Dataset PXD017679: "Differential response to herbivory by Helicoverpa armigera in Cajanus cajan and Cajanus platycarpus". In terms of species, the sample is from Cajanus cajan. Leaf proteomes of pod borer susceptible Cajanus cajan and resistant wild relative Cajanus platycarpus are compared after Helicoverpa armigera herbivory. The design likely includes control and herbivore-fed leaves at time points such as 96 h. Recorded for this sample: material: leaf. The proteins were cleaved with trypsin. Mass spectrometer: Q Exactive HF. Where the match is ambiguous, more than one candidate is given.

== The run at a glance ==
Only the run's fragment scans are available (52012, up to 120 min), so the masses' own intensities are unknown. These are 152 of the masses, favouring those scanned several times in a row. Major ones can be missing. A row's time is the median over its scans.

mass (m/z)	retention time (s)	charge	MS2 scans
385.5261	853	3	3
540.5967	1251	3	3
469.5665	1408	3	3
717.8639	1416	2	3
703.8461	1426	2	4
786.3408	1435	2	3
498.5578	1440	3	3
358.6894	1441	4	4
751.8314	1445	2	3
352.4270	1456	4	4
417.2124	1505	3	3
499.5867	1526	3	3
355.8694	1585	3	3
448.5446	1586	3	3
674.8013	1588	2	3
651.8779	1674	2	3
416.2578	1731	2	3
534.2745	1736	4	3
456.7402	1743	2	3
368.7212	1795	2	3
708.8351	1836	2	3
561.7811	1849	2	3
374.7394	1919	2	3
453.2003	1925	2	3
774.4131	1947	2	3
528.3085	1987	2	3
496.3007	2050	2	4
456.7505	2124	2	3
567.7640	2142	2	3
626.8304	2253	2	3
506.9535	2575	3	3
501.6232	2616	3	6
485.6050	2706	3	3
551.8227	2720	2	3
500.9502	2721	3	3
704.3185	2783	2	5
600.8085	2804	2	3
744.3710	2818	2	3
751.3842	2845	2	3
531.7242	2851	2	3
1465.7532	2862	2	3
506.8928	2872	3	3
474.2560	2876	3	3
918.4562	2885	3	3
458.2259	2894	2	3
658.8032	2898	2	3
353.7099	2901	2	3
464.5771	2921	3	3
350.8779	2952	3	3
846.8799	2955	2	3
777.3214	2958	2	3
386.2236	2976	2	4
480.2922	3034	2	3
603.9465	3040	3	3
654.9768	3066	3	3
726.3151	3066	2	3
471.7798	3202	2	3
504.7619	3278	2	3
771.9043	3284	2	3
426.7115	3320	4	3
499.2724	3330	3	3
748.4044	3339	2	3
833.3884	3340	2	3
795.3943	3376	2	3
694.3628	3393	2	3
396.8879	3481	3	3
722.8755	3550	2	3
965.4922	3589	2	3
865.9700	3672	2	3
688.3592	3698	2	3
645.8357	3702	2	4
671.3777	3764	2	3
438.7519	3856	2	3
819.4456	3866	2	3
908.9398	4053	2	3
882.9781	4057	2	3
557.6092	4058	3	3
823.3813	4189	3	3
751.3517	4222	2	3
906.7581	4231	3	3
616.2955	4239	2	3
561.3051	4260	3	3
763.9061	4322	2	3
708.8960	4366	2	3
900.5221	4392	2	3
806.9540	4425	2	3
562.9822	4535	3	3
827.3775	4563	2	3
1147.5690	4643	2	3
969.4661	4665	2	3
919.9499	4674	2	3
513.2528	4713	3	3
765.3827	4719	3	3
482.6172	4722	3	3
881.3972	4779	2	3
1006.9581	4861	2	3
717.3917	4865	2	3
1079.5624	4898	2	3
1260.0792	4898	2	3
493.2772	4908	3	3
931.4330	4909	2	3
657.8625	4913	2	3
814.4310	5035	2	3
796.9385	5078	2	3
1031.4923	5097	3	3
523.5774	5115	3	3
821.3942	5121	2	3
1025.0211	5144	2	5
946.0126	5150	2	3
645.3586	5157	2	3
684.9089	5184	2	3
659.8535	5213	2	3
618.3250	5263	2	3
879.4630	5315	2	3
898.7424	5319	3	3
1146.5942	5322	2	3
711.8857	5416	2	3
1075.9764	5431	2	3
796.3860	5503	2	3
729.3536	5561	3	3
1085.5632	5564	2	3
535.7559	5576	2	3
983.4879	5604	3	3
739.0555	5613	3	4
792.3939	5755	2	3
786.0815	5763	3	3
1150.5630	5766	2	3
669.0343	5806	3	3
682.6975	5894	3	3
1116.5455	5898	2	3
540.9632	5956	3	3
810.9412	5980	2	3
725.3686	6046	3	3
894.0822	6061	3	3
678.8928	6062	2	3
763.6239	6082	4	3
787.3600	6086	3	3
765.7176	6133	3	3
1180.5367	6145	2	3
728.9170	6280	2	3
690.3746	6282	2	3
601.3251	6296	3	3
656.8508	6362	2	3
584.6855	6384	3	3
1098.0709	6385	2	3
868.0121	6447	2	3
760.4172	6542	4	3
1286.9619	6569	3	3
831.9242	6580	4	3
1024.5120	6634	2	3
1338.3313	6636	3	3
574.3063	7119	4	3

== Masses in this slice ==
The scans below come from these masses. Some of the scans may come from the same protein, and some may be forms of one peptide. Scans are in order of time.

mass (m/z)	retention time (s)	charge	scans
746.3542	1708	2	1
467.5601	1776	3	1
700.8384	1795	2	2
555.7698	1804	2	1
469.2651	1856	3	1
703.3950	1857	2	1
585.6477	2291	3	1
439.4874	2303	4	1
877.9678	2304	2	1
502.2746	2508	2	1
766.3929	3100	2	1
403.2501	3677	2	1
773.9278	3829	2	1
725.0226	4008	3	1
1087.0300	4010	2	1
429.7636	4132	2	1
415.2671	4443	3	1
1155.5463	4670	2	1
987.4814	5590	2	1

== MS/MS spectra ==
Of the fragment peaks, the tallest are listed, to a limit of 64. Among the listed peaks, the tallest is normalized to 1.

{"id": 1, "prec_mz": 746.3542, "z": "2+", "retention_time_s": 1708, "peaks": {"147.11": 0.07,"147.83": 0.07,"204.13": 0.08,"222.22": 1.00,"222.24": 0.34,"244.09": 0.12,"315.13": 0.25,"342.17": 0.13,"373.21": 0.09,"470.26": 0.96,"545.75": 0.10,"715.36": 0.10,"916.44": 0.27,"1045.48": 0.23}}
Proposed peptides:
1. SSSALESNGSTPPEK picked at isotope +1 (prob. 90%)
Protein: ABC transporter D family member 2 (KK1_035301, A0A151RL95)
Annotated peaks: 147.11 [y1+], 244.09 [b3-H2O+], 315.13 [b4-H2O+], 373.21 [y3+], 470.26 [y4+], 715.36 [y7+], 916.44 [y9+], 1045.48 [y10+]

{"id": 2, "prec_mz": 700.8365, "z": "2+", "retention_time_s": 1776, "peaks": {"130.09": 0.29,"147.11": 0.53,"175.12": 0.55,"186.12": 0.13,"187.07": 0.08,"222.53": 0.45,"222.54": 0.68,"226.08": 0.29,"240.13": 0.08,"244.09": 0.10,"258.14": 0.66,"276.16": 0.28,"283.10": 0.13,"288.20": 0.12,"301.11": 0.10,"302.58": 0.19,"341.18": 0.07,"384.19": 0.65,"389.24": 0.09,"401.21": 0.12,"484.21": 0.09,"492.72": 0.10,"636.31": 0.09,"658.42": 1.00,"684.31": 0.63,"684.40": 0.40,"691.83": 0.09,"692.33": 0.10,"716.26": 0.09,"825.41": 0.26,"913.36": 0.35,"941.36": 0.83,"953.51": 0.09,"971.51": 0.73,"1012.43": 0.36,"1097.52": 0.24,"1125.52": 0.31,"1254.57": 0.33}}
Proposed peptides:
1. ENGEPDRDVIEK (prob. 99%)
Protein: Vacuolar cation/proton exchanger 4 (KK1_026833, A0A151S9E7)
Annotated peaks: 130.09 [y1-NH3+], 147.11 [y1+], 187.07 [internal GE], 226.08 [b2-H2O+], 244.09 [b2+], 258.14 [y2-H2O+], 276.16 [y2+], 283.10 [b3-H2O+], 301.11 [b3+], 389.24 [y3+], 484.21 [internal PDRD], 636.31 [y11++], 691.83 [precursor-H2O++], 692.33 [precursor-NH3++], 913.36 [b8+], 953.51 [y8-H2O+], 971.51 [y8+], 1012.43 [b9+], 1097.52 [a10+], 1125.52 [b10+], 1254.57 [b11+]

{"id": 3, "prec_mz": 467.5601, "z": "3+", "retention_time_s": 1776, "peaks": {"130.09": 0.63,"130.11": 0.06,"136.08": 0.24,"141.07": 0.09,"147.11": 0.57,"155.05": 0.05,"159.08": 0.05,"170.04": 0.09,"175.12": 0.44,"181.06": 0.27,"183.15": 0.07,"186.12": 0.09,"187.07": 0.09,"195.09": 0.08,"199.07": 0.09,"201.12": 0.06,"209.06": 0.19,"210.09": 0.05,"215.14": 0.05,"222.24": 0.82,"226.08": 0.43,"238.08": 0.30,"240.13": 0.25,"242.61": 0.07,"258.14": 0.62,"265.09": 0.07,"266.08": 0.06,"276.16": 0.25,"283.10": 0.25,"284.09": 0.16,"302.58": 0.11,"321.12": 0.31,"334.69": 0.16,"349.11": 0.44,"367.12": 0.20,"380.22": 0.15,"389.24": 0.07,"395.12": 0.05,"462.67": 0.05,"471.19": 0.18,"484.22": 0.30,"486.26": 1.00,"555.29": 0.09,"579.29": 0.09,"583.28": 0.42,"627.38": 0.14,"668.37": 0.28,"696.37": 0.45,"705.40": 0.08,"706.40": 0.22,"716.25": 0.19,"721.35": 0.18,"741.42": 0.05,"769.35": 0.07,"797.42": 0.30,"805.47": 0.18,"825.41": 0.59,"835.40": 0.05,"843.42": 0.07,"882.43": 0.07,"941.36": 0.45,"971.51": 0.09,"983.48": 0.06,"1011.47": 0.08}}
The same neutral mass as scan 2, at another charge and at about the same time. Recurring here: that scan's y1+, y2+, y3+ and y8+.
Proposed peptides:
1. ENGEPDRDVIEK (prob. 99%)
Protein: Vacuolar cation/proton exchanger 4 (KK1_026833, A0A151S9E7)
Annotated peaks: 130.09 [y1-NH3+], 147.11 [y1+], 226.08 [b2-H2O+], 258.14 [y2-H2O+], 276.16 [y2+], 283.10 [b3-H2O+], 284.09 [b3-NH3+], 380.22 [y6++], 389.24 [y3+], 484.22 [internal PDRD], 486.26 [y8++], 579.29 [y10++], 583.28 [internal PDRDV], 696.37 [internal PDRDVI], 741.42 [y6-H2O+], 971.51 [y8+]

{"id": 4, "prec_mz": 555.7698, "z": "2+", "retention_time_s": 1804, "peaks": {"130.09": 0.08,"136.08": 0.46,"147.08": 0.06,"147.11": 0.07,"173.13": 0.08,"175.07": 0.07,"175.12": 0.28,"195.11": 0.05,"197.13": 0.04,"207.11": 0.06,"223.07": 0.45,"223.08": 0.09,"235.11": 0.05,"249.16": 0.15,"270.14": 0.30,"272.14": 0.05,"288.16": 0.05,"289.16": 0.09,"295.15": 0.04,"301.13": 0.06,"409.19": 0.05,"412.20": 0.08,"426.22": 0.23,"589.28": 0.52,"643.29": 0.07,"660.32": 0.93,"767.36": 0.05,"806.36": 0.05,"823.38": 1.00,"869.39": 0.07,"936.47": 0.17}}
Proposed peptides:
1. SSLYAYHNR (prob. 99%)
Protein: ABC transporter D family member 2 (KK1_035301, A0A151RL95)
Annotated peaks: 136.08 [imm Y], 147.08 [a2+], 175.07 [b2+], 175.12 [y1+], 207.11 [internal YA-CO], 235.11 [internal YA], 270.14 [b3-H2O+], 272.14 [y2-NH3+], 288.16 [b3+], 289.16 [y2+], 295.15 [y4++], 301.13 [internal YH], 409.19 [y3-NH3+], 412.20 [y6++], 426.22 [y3+], 589.28 [y4+], 643.29 [y5-NH3+], 660.32 [y5+], 806.36 [y6-NH3+], 823.38 [y6+], 936.47 [y7+]

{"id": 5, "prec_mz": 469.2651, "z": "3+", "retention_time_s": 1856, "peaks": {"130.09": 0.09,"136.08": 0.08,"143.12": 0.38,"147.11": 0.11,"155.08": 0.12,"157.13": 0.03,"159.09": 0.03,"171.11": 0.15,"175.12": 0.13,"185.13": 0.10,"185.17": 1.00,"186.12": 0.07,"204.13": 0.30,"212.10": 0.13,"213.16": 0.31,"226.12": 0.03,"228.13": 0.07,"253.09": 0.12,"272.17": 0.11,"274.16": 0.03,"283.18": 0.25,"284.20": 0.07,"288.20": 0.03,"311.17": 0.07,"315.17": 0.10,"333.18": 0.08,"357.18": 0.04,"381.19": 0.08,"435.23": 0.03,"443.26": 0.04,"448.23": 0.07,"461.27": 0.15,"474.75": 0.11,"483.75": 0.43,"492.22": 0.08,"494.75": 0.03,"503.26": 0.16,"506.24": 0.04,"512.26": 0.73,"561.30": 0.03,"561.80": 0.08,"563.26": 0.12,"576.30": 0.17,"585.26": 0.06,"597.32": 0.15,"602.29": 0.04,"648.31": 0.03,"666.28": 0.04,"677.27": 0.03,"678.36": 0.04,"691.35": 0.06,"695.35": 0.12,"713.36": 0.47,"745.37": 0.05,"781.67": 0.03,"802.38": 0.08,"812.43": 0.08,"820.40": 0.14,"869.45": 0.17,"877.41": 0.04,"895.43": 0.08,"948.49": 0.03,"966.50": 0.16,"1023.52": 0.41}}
Proposed peptides:
1. VIAVGPGVHDKEGK (prob. 99%)
Protein: Protein groES (KK1_003430, A0A151SR11)
Annotated peaks: 130.09 [y1-NH3+], 143.12 [internal AV-CO], 147.11 [y1+], 155.08 [internal GP], 157.13 [internal IA-CO], 171.11 [internal AV], 185.13 [internal IA], 185.17 [a2+], 186.12 [y2-H2O+], 204.13 [y2+], 212.10 [internal GPG], 213.16 [b2+], 228.13 [internal AVG], 253.09 [internal HD], 284.20 [b3+], 311.17 [internal VGPG], 315.17 [y3-H2O+], 333.18 [y3+], 357.18 [y6++], 381.19 [internal HDK], 435.23 [y8++], 443.26 [y4-H2O+], 461.27 [y4+], 474.75 [y9-H2O++], 483.75 [y9++], 503.26 [y10-H2O++], 506.24 [internal PGVHD], 512.26 [y10++], 561.80 [y11++], 576.30 [y5+], 597.32 [y12++], 695.35 [y6-H2O+], 713.36 [y6+], 812.43 [y7+], 869.45 [y8+], 948.49 [y9-H2O+], 966.50 [y9+], 1023.52 [y10+]

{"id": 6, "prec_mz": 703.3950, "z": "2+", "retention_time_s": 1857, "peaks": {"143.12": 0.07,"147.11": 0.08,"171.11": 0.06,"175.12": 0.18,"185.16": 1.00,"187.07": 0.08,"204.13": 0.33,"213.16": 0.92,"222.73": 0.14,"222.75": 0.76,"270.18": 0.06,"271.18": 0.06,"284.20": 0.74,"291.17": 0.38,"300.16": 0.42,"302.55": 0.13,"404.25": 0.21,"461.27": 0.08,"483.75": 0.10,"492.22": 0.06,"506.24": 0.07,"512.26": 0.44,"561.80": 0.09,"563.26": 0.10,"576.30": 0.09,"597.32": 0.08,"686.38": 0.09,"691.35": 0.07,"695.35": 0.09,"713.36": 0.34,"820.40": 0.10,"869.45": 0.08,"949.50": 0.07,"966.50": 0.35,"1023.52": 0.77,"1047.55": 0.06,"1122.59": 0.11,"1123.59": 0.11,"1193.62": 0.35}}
The same neutral mass as scan 5, in a different charge state and at about the same time. Recurring here: scan 5's y6+, y8+, y9+, y9++, y10+, y10++, y11++ and y12++.
Proposed peptides:
1. VIAVGPGVHDKEGK (prob. 99%)
Protein: Protein groES (KK1_003430, A0A151SR11)
Annotated peaks: 143.12 [internal AV-CO], 147.11 [y1+], 171.11 [internal AV], 185.16 [a2+], 187.07 [internal EG], 204.13 [y2+], 213.16 [b2+], 284.20 [b3+], 461.27 [y4+], 483.75 [y9++], 506.24 [internal PGVHD], 512.26 [y10++], 561.80 [y11++], 576.30 [y5+], 597.32 [y12++], 695.35 [y6-H2O+], 713.36 [y6+], 869.45 [y8+], 966.50 [y9+], 1023.52 [y10+], 1122.59 [y11+], 1123.59 [y11+ isotope], 1193.62 [y12+]

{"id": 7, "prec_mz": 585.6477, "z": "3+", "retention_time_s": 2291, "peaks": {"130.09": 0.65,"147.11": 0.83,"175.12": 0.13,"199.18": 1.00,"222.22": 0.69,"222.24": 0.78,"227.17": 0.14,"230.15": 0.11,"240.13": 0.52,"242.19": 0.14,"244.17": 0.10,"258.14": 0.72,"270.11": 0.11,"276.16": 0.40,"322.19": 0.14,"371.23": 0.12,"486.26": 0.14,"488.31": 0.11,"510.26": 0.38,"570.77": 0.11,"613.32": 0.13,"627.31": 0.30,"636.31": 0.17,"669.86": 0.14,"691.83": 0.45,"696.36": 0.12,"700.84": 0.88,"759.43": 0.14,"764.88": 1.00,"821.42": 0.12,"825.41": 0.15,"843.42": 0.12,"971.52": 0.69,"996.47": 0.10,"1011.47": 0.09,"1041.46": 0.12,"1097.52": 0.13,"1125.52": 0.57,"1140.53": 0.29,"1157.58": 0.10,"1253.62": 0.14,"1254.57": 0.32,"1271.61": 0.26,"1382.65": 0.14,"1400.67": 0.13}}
Relative to scan 3, the neutral mass is about 354.26 Da heavier. The peaks in common include scan 3's y1+, y2+, y8+ and y8++.
Proposed peptides:
1. LLKENGEPDRDVIEK (prob. 99%)
Protein: Vacuolar cation/proton exchanger 4 (KK1_026833, A0A151S9E7)
Annotated peaks: 130.09 [y1-NH3+], 147.11 [y1+], 199.18 [a2+], 227.17 [b2+], 242.19 [internal LK], 258.14 [y2-H2O+], 276.16 [y2+], 371.23 [y3-H2O+], 486.26 [y8++], 488.31 [y4+], 510.26 [y13+++], 627.31 [y11-H2O++], 636.31 [y11++], 691.83 [y12-H2O++], 696.36 [internal PDRDVI], 700.84 [y12++], 759.43 [y6+], 764.88 [y13++], 821.42 [y14++], 971.52 [y8+], 1157.58 [y10+], 1253.62 [y11-H2O+], 1271.61 [y11+], 1382.65 [y12-H2O+], 1400.67 [y12+]

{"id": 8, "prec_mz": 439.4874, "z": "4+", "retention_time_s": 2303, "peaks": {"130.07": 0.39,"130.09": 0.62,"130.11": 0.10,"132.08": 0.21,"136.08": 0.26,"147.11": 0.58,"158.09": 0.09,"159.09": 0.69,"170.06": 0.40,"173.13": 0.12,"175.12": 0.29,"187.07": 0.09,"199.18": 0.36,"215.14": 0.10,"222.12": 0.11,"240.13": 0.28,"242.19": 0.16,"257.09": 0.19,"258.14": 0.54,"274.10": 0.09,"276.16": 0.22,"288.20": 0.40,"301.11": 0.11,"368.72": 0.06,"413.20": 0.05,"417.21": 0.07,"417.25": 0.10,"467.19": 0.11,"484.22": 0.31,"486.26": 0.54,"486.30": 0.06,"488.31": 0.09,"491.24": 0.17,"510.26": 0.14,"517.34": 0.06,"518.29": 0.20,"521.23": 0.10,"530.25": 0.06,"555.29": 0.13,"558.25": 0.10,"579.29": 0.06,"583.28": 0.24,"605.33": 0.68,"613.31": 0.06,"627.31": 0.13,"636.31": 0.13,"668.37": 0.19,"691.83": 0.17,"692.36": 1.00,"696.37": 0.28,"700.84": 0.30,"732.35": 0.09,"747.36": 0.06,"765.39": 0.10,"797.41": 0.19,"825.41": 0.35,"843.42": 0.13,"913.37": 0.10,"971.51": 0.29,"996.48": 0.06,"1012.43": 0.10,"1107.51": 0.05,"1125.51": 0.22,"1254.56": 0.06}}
Same neutral mass as scan 7, in a different charge state and at about the same time. Recurring here: scan 7's y1+, y2+, y4+, y8+, y8++, y11++, y12++ and y13+++.
Proposed peptides:
1. LLKENGEPDRDVIEK (prob. 99%)
Protein: Vacuolar cation/proton exchanger 4 (KK1_026833, A0A151S9E7)
Annotated peaks: 130.09 [y1-NH3+], 147.11 [y1+], 199.18 [a2+], 258.14 [y2-H2O+], 276.16 [y2+], 301.11 [internal ENG], 484.22 [internal PDRD], 486.26 [y8++], 488.31 [y4+], 510.26 [y13+++], 579.29 [y10++], 583.28 [internal PDRDV], 627.31 [y11-H2O++], 636.31 [y11++], 691.83 [y12-H2O++], 696.37 [internal PDRDVI], 700.84 [y12++], 971.51 [y8+]

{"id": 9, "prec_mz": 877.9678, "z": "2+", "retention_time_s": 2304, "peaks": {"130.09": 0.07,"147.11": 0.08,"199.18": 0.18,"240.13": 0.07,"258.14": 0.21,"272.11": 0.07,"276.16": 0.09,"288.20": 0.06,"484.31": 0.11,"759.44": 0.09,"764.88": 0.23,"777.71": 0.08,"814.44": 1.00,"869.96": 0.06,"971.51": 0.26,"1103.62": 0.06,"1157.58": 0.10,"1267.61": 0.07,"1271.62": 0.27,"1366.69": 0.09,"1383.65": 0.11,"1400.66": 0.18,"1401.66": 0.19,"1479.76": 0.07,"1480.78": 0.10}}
The same neutral mass as scan 7, in a different charge state and at about the same time. Recurring here: that scan's y1+, y2+, y6+, y8+, y10+, y11+, y12+ and y13++.
Proposed peptides:
1. LLKENGEPDRDVIEK (prob. 99%)
Protein: Vacuolar cation/proton exchanger 4 (KK1_026833, A0A151S9E7)
Annotated peaks: 130.09 [y1-NH3+], 147.11 [y1+], 199.18 [a2+], 258.14 [y2-H2O+], 276.16 [y2+], 484.31 [b4+], 759.44 [y6+], 764.88 [y13++], 971.51 [y8+], 1157.58 [y10+], 1267.61 [b11+], 1271.62 [y11+], 1366.69 [b12+], 1383.65 [y12-NH3+], 1400.66 [y12+], 1401.66 [y12+ isotope], 1479.76 [b13+]

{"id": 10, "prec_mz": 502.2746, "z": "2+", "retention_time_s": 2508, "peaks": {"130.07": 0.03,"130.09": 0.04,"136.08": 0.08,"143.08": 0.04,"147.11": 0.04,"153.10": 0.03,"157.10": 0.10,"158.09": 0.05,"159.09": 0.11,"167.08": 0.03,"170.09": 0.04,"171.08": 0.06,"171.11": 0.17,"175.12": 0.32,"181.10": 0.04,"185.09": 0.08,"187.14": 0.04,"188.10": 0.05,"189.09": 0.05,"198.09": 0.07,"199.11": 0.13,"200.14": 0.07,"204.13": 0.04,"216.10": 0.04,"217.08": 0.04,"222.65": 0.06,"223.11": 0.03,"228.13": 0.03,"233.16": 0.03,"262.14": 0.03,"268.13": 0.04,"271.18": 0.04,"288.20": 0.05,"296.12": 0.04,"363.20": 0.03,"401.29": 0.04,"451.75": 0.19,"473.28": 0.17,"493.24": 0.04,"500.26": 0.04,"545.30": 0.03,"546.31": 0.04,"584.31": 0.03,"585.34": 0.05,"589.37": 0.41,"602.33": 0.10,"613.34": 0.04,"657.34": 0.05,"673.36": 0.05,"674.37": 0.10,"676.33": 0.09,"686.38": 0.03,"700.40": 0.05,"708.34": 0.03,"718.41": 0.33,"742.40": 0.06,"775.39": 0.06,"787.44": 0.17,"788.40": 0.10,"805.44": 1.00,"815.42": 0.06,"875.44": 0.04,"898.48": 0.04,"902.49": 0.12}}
Proposed peptides:
1. TPSESTLIR (prob. 99%)
Protein: ABC transporter D family member 2 (KK1_035301, A0A151RL95)
Annotated peaks: 157.10 [internal PS-CO], 158.09 [y1-NH3+], 167.08 [internal PS-H2O], 171.08 [internal ST-H2O], 171.11 [a2+], 175.12 [y1+], 181.10 [b2-H2O+], 185.09 [internal PS], 189.09 [internal ST], 199.11 [b2+], 217.08 [internal SE], 268.13 [b3-H2O+], 271.18 [y2-NH3+], 288.20 [y2+], 401.29 [y3+], 451.75 [y8++], 589.37 [y5+], 700.40 [y6-H2O+], 718.41 [y6+], 805.44 [y7+], 902.49 [y8+]

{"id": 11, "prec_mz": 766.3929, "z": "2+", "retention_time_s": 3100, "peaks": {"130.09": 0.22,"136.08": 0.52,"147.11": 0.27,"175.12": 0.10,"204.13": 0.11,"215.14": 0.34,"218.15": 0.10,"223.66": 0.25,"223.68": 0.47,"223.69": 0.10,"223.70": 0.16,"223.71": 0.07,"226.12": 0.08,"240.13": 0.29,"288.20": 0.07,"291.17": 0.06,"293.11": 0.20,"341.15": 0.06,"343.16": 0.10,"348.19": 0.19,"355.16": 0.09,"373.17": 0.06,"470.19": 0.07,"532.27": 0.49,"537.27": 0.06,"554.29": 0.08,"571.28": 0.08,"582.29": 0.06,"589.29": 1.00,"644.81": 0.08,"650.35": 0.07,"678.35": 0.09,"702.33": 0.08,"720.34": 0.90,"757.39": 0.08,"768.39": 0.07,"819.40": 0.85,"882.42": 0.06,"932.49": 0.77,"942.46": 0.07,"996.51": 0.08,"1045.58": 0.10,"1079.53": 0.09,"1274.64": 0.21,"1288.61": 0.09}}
Proposed peptides:
1. EKDNLLVMGPSGSGK (prob. 99%)
Protein: ABC transporter D family member 2 (KK1_035301, A0A151RL95)
Annotated peaks: 130.09 [y1-NH3+], 147.11 [y1+], 204.13 [y2+], 240.13 [b2-H2O+], 291.17 [y3+], 343.16 [internal DNL], 348.19 [y4+], 355.16 [b3-H2O+], 373.17 [b3+], 470.19 [b4-NH3+], 532.27 [y6+], 571.28 [y7-H2O+], 582.29 [b5-H2O+], 589.29 [y7+], 702.33 [y8-H2O+], 720.34 [y8+], 757.39 [precursor-H2O++], 819.40 [y9+], 932.49 [y10+], 1045.58 [y11+], 1274.64 [y13+]

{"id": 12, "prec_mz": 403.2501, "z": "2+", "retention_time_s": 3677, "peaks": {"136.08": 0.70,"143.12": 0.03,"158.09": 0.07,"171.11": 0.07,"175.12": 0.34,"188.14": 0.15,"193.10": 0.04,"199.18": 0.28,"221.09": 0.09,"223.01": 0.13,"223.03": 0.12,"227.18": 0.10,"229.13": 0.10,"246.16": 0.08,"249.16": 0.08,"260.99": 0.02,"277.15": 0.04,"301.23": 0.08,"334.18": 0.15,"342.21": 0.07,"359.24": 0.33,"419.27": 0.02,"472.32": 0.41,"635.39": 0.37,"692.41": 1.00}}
Proposed peptides:
1. LGYLLAR (prob. 99%)
Protein: ABC transporter D family member 2 (KK1_035301, A0A151RL95)
Annotated peaks: 136.08 [imm Y], 143.12 [a2+], 158.09 [y1-NH3+], 171.11 [b2+], 175.12 [y1+], 193.10 [internal GY-CO], 199.18 [internal LL-CO], 221.09 [internal GY], 227.18 [internal LL], 229.13 [y2-NH3+], 246.16 [y2+], 249.16 [internal YL-CO], 277.15 [internal YL], 334.18 [b3+], 342.21 [y3-NH3+], 359.24 [y3+], 472.32 [y4+], 635.39 [y5+], 692.41 [y6+]

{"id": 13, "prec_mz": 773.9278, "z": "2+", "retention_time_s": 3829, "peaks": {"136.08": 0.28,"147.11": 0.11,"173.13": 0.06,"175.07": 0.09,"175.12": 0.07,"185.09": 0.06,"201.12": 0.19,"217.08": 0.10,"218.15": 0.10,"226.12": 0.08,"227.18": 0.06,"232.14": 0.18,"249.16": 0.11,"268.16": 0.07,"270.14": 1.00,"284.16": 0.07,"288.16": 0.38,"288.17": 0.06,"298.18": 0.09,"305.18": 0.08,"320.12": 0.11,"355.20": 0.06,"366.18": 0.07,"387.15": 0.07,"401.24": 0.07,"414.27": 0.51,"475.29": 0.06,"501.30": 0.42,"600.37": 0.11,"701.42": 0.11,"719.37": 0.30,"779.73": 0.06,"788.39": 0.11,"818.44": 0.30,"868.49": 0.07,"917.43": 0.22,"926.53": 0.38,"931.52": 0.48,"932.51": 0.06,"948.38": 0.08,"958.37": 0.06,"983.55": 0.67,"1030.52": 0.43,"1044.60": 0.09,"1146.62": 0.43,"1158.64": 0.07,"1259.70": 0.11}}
Proposed peptides:
1. SSIIYGPQTVSPVAK (prob. 99%)
Protein: Methionine adenosyltransferase 2 subunit beta (KK1_021306, A0A151UCM2)
Annotated peaks: 136.08 [imm Y], 147.11 [y1+], 175.07 [b2+], 185.09 [internal SP], 201.12 [y2-NH3+], 218.15 [y2+], 226.12 [internal PQ], 227.18 [internal II], 268.16 [internal PVA], 270.14 [b3-H2O+], 284.16 [internal VSP], 288.16 [b3+], 355.20 [internal SPVA], 401.24 [b4+], 414.27 [y4+], 501.30 [y5+], 600.37 [y6+], 701.42 [y7+], 926.53 [y9+], 983.55 [y10+], 1146.62 [y11+], 1259.70 [y12+]

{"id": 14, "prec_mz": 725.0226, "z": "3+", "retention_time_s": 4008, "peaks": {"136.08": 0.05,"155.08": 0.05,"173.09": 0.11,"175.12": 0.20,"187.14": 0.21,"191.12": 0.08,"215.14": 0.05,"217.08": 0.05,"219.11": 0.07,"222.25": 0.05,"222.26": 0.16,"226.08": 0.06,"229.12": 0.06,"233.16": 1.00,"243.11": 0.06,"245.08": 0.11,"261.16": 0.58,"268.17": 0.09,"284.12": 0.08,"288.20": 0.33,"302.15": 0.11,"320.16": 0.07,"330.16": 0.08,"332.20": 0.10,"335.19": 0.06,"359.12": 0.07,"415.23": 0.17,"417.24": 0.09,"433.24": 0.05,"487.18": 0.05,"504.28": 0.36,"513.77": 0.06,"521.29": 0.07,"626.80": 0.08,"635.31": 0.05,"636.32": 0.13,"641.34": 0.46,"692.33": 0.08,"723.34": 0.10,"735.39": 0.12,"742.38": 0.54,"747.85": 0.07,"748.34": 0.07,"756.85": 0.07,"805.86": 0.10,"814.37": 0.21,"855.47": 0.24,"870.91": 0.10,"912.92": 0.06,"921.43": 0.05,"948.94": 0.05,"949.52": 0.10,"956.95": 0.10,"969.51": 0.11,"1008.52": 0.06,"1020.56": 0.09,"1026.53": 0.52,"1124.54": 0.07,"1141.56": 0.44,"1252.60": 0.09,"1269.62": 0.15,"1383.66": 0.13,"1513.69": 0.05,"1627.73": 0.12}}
Proposed peptides:
1. LFATIDENQDGNLTHSELR (prob. 99%)
Protein: Vacuolar cation/proton exchanger 4 (KK1_026833, A0A151S9E7)
Annotated peaks: 155.08 [internal AT-H2O], 173.09 [internal AT], 175.12 [y1+], 187.14 [internal TI-CO], 191.12 [internal FA-CO], 215.14 [internal TI], 217.08 [internal SE], 219.11 [internal FA], 229.12 [internal ID], 233.16 [a2+], 243.11 [internal NQ], 245.08 [internal DE], 261.16 [b2+], 288.20 [y2+], 302.15 [internal FAT-H2O], 320.16 [internal FAT], 330.16 [internal TID], 332.20 [b3+], 359.12 [internal DEN], 415.23 [b4-H2O+], 417.24 [y3+], 433.24 [b4+], 487.18 [internal DENQ], 504.28 [y4+], 513.77 [y9++], 626.80 [y11-NH3++], 635.31 [y11++], 641.34 [y5+], 692.33 [y12++], 742.38 [y6+], 747.85 [y13-H2O++], 748.34 [y13-NH3++], 756.85 [y13++], 805.86 [y14-NH3++], 814.37 [y14++], 855.47 [y7+], 870.91 [y15++], 912.92 [y16-NH3++], 921.43 [y16++], 956.95 [y17++], 969.51 [y8+], 1008.52 [y9-H2O+], 1026.53 [y9+], 1124.54 [y10-NH3+], 1141.56 [y10+], 1252.60 [y11-NH3+], 1269.62 [y11+], 1383.66 [y12+], 1627.73 [y14+]

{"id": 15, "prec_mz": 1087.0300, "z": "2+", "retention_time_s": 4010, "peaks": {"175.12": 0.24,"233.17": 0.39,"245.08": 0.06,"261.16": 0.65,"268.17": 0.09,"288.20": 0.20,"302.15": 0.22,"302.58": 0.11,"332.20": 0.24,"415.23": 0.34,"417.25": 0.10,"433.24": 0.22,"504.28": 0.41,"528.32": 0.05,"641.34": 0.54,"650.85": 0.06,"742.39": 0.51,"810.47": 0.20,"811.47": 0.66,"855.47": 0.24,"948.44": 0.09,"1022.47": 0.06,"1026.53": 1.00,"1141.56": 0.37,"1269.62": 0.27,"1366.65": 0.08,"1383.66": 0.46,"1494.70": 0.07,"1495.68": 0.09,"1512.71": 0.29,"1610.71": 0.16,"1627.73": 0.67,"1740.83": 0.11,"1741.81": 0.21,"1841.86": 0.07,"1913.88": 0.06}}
Same neutral mass as scan 14, at another charge and at about the same time. The peaks in common include scan 14's y5+, y6+, y7+, y9+, y10+, y11+, y12+ and y14+.
Proposed peptides:
1. LFATIDENQDGNLTHSELR (prob. 99%)
Protein: Vacuolar cation/proton exchanger 4 (KK1_026833, A0A151S9E7)
Annotated peaks: 175.12 [y1+], 233.17 [a2+], 245.08 [internal DE], 261.16 [b2+], 288.20 [y2+], 332.20 [b3+], 415.23 [b4-H2O+], 417.25 [y3+], 433.24 [b4+], 504.28 [y4+], 528.32 [b5-H2O+], 641.34 [y5+], 742.39 [y6+], 855.47 [y7+], 948.44 [y17-NH3++], 1026.53 [y9+], 1141.56 [y10+], 1269.62 [y11+], 1366.65 [y12-NH3+], 1383.66 [y12+], 1494.70 [y13-H2O+], 1495.68 [y13-NH3+], 1512.71 [y13+], 1610.71 [y14-NH3+], 1627.73 [y14+], 1740.83 [y15+], 1841.86 [y16+]

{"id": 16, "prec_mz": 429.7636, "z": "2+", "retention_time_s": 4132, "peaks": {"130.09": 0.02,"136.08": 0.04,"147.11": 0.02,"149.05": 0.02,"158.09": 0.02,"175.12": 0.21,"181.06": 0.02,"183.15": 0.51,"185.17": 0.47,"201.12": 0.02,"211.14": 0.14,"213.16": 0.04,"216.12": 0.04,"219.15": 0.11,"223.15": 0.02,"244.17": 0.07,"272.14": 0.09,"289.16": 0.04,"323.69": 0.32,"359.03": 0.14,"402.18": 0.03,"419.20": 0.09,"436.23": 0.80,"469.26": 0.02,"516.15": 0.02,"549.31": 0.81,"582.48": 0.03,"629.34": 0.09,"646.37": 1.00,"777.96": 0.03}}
Proposed peptides:
1. LVPLFNR (prob. 99%)
Protein: Protein groES (KK1_003430, A0A151SR11)
Annotated peaks: 158.09 [y1-NH3+], 175.12 [y1+], 183.15 [internal PL-CO], 185.17 [a2+], 211.14 [internal PL], 213.16 [b2+], 272.14 [y2-NH3+], 289.16 [y2+], 323.69 [y5++], 419.20 [y3-NH3+], 436.23 [y3+], 549.31 [y4+], 629.34 [y5-NH3+], 646.37 [y5+]

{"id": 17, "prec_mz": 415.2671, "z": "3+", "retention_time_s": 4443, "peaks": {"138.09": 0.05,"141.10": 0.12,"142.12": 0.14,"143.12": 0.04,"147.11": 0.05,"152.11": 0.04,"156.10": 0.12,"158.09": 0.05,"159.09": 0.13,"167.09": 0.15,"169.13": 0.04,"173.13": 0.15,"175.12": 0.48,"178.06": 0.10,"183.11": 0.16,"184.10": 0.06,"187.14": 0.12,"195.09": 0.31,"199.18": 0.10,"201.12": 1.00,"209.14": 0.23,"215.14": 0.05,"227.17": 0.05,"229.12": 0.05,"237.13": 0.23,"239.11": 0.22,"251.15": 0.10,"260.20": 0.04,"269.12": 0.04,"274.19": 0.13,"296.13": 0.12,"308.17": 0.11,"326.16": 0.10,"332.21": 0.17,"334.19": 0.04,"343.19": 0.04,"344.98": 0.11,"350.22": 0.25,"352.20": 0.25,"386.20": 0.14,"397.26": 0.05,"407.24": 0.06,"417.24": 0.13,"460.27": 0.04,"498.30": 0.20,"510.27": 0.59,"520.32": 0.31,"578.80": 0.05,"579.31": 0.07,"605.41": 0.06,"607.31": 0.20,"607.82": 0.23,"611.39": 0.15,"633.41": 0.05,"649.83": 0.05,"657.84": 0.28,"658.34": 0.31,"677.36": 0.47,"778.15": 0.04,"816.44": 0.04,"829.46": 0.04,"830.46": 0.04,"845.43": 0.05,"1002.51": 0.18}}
Proposed peptides:
1. HVILGLLTHLK (prob. 99%)
Protein: Vacuolar cation/proton exchanger 4 (KK1_026833, A0A151S9E7)
Annotated peaks: 147.11 [y1+], 209.14 [a2+], 237.13 [b2+], 260.20 [y2+], 332.21 [b3-H2O+], 350.22 [b3+], 397.26 [y3+], 498.30 [y4+], 520.32 [b5+], 605.41 [a6+], 611.39 [y5+], 633.41 [b6+]

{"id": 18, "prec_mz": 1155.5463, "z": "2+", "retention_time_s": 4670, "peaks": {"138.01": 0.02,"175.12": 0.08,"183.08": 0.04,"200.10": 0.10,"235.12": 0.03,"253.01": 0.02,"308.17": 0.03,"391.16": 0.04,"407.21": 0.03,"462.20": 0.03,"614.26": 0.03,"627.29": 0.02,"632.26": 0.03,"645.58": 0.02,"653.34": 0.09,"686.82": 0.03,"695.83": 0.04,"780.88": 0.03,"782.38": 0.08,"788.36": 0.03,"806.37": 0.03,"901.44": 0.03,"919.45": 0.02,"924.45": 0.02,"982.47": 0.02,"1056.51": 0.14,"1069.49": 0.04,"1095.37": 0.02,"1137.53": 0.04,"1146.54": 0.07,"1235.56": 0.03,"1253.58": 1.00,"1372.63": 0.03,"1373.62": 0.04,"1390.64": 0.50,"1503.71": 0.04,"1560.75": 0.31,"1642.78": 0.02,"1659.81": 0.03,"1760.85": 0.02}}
Proposed peptides: not identified
A peptide near this m/z would explain some peaks: AQFDSTVGIHPSSAEEFVTMR, 2+, precursor 1155.05. Ions: 175.12 [y1+], 200.10 [b2+], 407.21 [y3+], 462.20 [b4+], 653.34 [y5+], 782.38 [y6+], 806.37 [b8+], 919.45 [b9+], 982.47 [y8+], 1056.51 [b10+], 1069.49 [y9+], 1253.58 [y11+], 1390.64 [y12+], 1560.75 [y14+], 1659.81 [y15+]

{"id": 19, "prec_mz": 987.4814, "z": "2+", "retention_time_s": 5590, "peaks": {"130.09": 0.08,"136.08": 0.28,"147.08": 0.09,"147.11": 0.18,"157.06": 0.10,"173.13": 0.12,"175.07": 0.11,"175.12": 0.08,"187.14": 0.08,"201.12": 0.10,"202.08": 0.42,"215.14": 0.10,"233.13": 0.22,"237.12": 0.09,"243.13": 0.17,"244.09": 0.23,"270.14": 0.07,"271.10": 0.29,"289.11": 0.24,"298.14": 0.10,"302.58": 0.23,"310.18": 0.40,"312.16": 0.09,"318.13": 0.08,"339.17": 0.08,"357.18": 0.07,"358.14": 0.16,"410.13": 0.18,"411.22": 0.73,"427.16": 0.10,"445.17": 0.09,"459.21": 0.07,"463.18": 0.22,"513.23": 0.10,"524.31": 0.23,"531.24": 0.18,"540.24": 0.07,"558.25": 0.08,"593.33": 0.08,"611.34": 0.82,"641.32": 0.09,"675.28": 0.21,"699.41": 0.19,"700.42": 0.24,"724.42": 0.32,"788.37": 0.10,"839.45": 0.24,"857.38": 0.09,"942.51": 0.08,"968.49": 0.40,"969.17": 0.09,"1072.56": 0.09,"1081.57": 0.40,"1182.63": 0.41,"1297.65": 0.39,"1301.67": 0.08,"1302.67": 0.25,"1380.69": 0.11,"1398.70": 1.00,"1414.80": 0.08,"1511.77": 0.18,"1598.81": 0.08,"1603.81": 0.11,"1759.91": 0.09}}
Proposed peptides:
1. SSSNSLTDTLEDISITYK (prob. 99%)
Protein: ABC transporter D family member 2 (KK1_035301, A0A151RL95)
Annotated peaks: 130.09 [y1-NH3+], 136.08 [imm Y], 147.08 [a2+], 147.11 [y1+], 157.06 [b2-H2O+], 173.13 [internal SL-CO], 175.07 [b2+], 187.14 [internal LT-CO], 201.12 [internal SL], 202.08 [internal SN], 215.14 [internal LT], 243.13 [internal LE], 244.09 [b3-H2O+], 271.10 [internal SSN-H2O], 289.11 [internal SSN], 310.18 [y2+], 318.13 [internal TDT], 358.14 [b4-H2O+], 411.22 [y3+], 445.17 [b5-H2O+], 459.21 [internal DTLE], 463.18 [b5+], 524.31 [y4+], 558.25 [b6-H2O+], 593.33 [y5-H2O+], 611.34 [y5+], 724.42 [y6+], 839.45 [y7+], 968.49 [y8+], 1081.57 [y9+], 1182.63 [y10+], 1297.65 [y11+], 1380.69 [y12-H2O+], 1398.70 [y12+], 1511.77 [y13+], 1598.81 [y14+]

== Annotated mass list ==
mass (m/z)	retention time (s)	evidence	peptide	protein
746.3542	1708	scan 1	SSSALESNGSTPPEK picked at isotope +1	ABC transporter D family member 2 (A0A151RL95)
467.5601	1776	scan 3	ENGEPDRDVIEK	Vacuolar cation/proton exchanger 4 (A0A151S9E7)
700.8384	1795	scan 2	ENGEPDRDVIEK	Vacuolar cation/proton exchanger 4 (A0A151S9E7)
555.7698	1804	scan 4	SSLYAYHNR	ABC transporter D family member 2 (A0A151RL95)
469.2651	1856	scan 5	VIAVGPGVHDKEGK	Protein groES (A0A151SR11)
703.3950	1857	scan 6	VIAVGPGVHDKEGK	Protein groES (A0A151SR11)
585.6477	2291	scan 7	LLKENGEPDRDVIEK	Vacuolar cation/proton exchanger 4 (A0A151S9E7)
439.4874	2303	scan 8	LLKENGEPDRDVIEK	Vacuolar cation/proton exchanger 4 (A0A151S9E7)
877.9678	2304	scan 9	LLKENGEPDRDVIEK	Vacuolar cation/proton exchanger 4 (A0A151S9E7)
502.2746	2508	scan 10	TPSESTLIR	ABC transporter D family member 2 (A0A151RL95)
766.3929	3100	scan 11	EKDNLLVMGPSGSGK	ABC transporter D family member 2 (A0A151RL95)
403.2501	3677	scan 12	LGYLLAR	ABC transporter D family member 2 (A0A151RL95)
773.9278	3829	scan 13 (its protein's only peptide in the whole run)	SSIIYGPQTVSPVAK	Methionine adenosyltransferase 2 subunit beta (A0A151UCM2) (rests on one peptide)
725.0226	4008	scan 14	LFATIDENQDGNLTHSELR	Vacuolar cation/proton exchanger 4 (A0A151S9E7)
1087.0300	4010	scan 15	LFATIDENQDGNLTHSELR	Vacuolar cation/proton exchanger 4 (A0A151S9E7)
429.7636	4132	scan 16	LVPLFNR	Protein groES (A0A151SR11)
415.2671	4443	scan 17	HVILGLLTHLK	Vacuolar cation/proton exchanger 4 (A0A151S9E7)
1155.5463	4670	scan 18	unlabelled	-
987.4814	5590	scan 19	SSSNSLTDTLEDISITYK	ABC transporter D family member 2 (A0A151RL95)

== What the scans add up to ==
- Scans 1, 4, 10, 11, 12 and 19: 6 peptides of ABC transporter D family member 2 (KK1_035301, A0A151RL95). These scans cover residues 188-205, 209-223, 237-245, 253-267, 369-375 and 444-452 of its 484 residues.
- Scans 2, 3, 7, 8, 9, 14, 15 and 17: 4 peptides of Vacuolar cation/proton exchanger 4 (KK1_026833, A0A151S9E7). These scans cover residues 183-193 and 200-233 of its 491 residues.
- Scans 5, 6 and 16: 2 peptides of Protein groES (KK1_003430, A0A151SR11). These scans cover residues 5-11 and 41-54 of its 97 residues.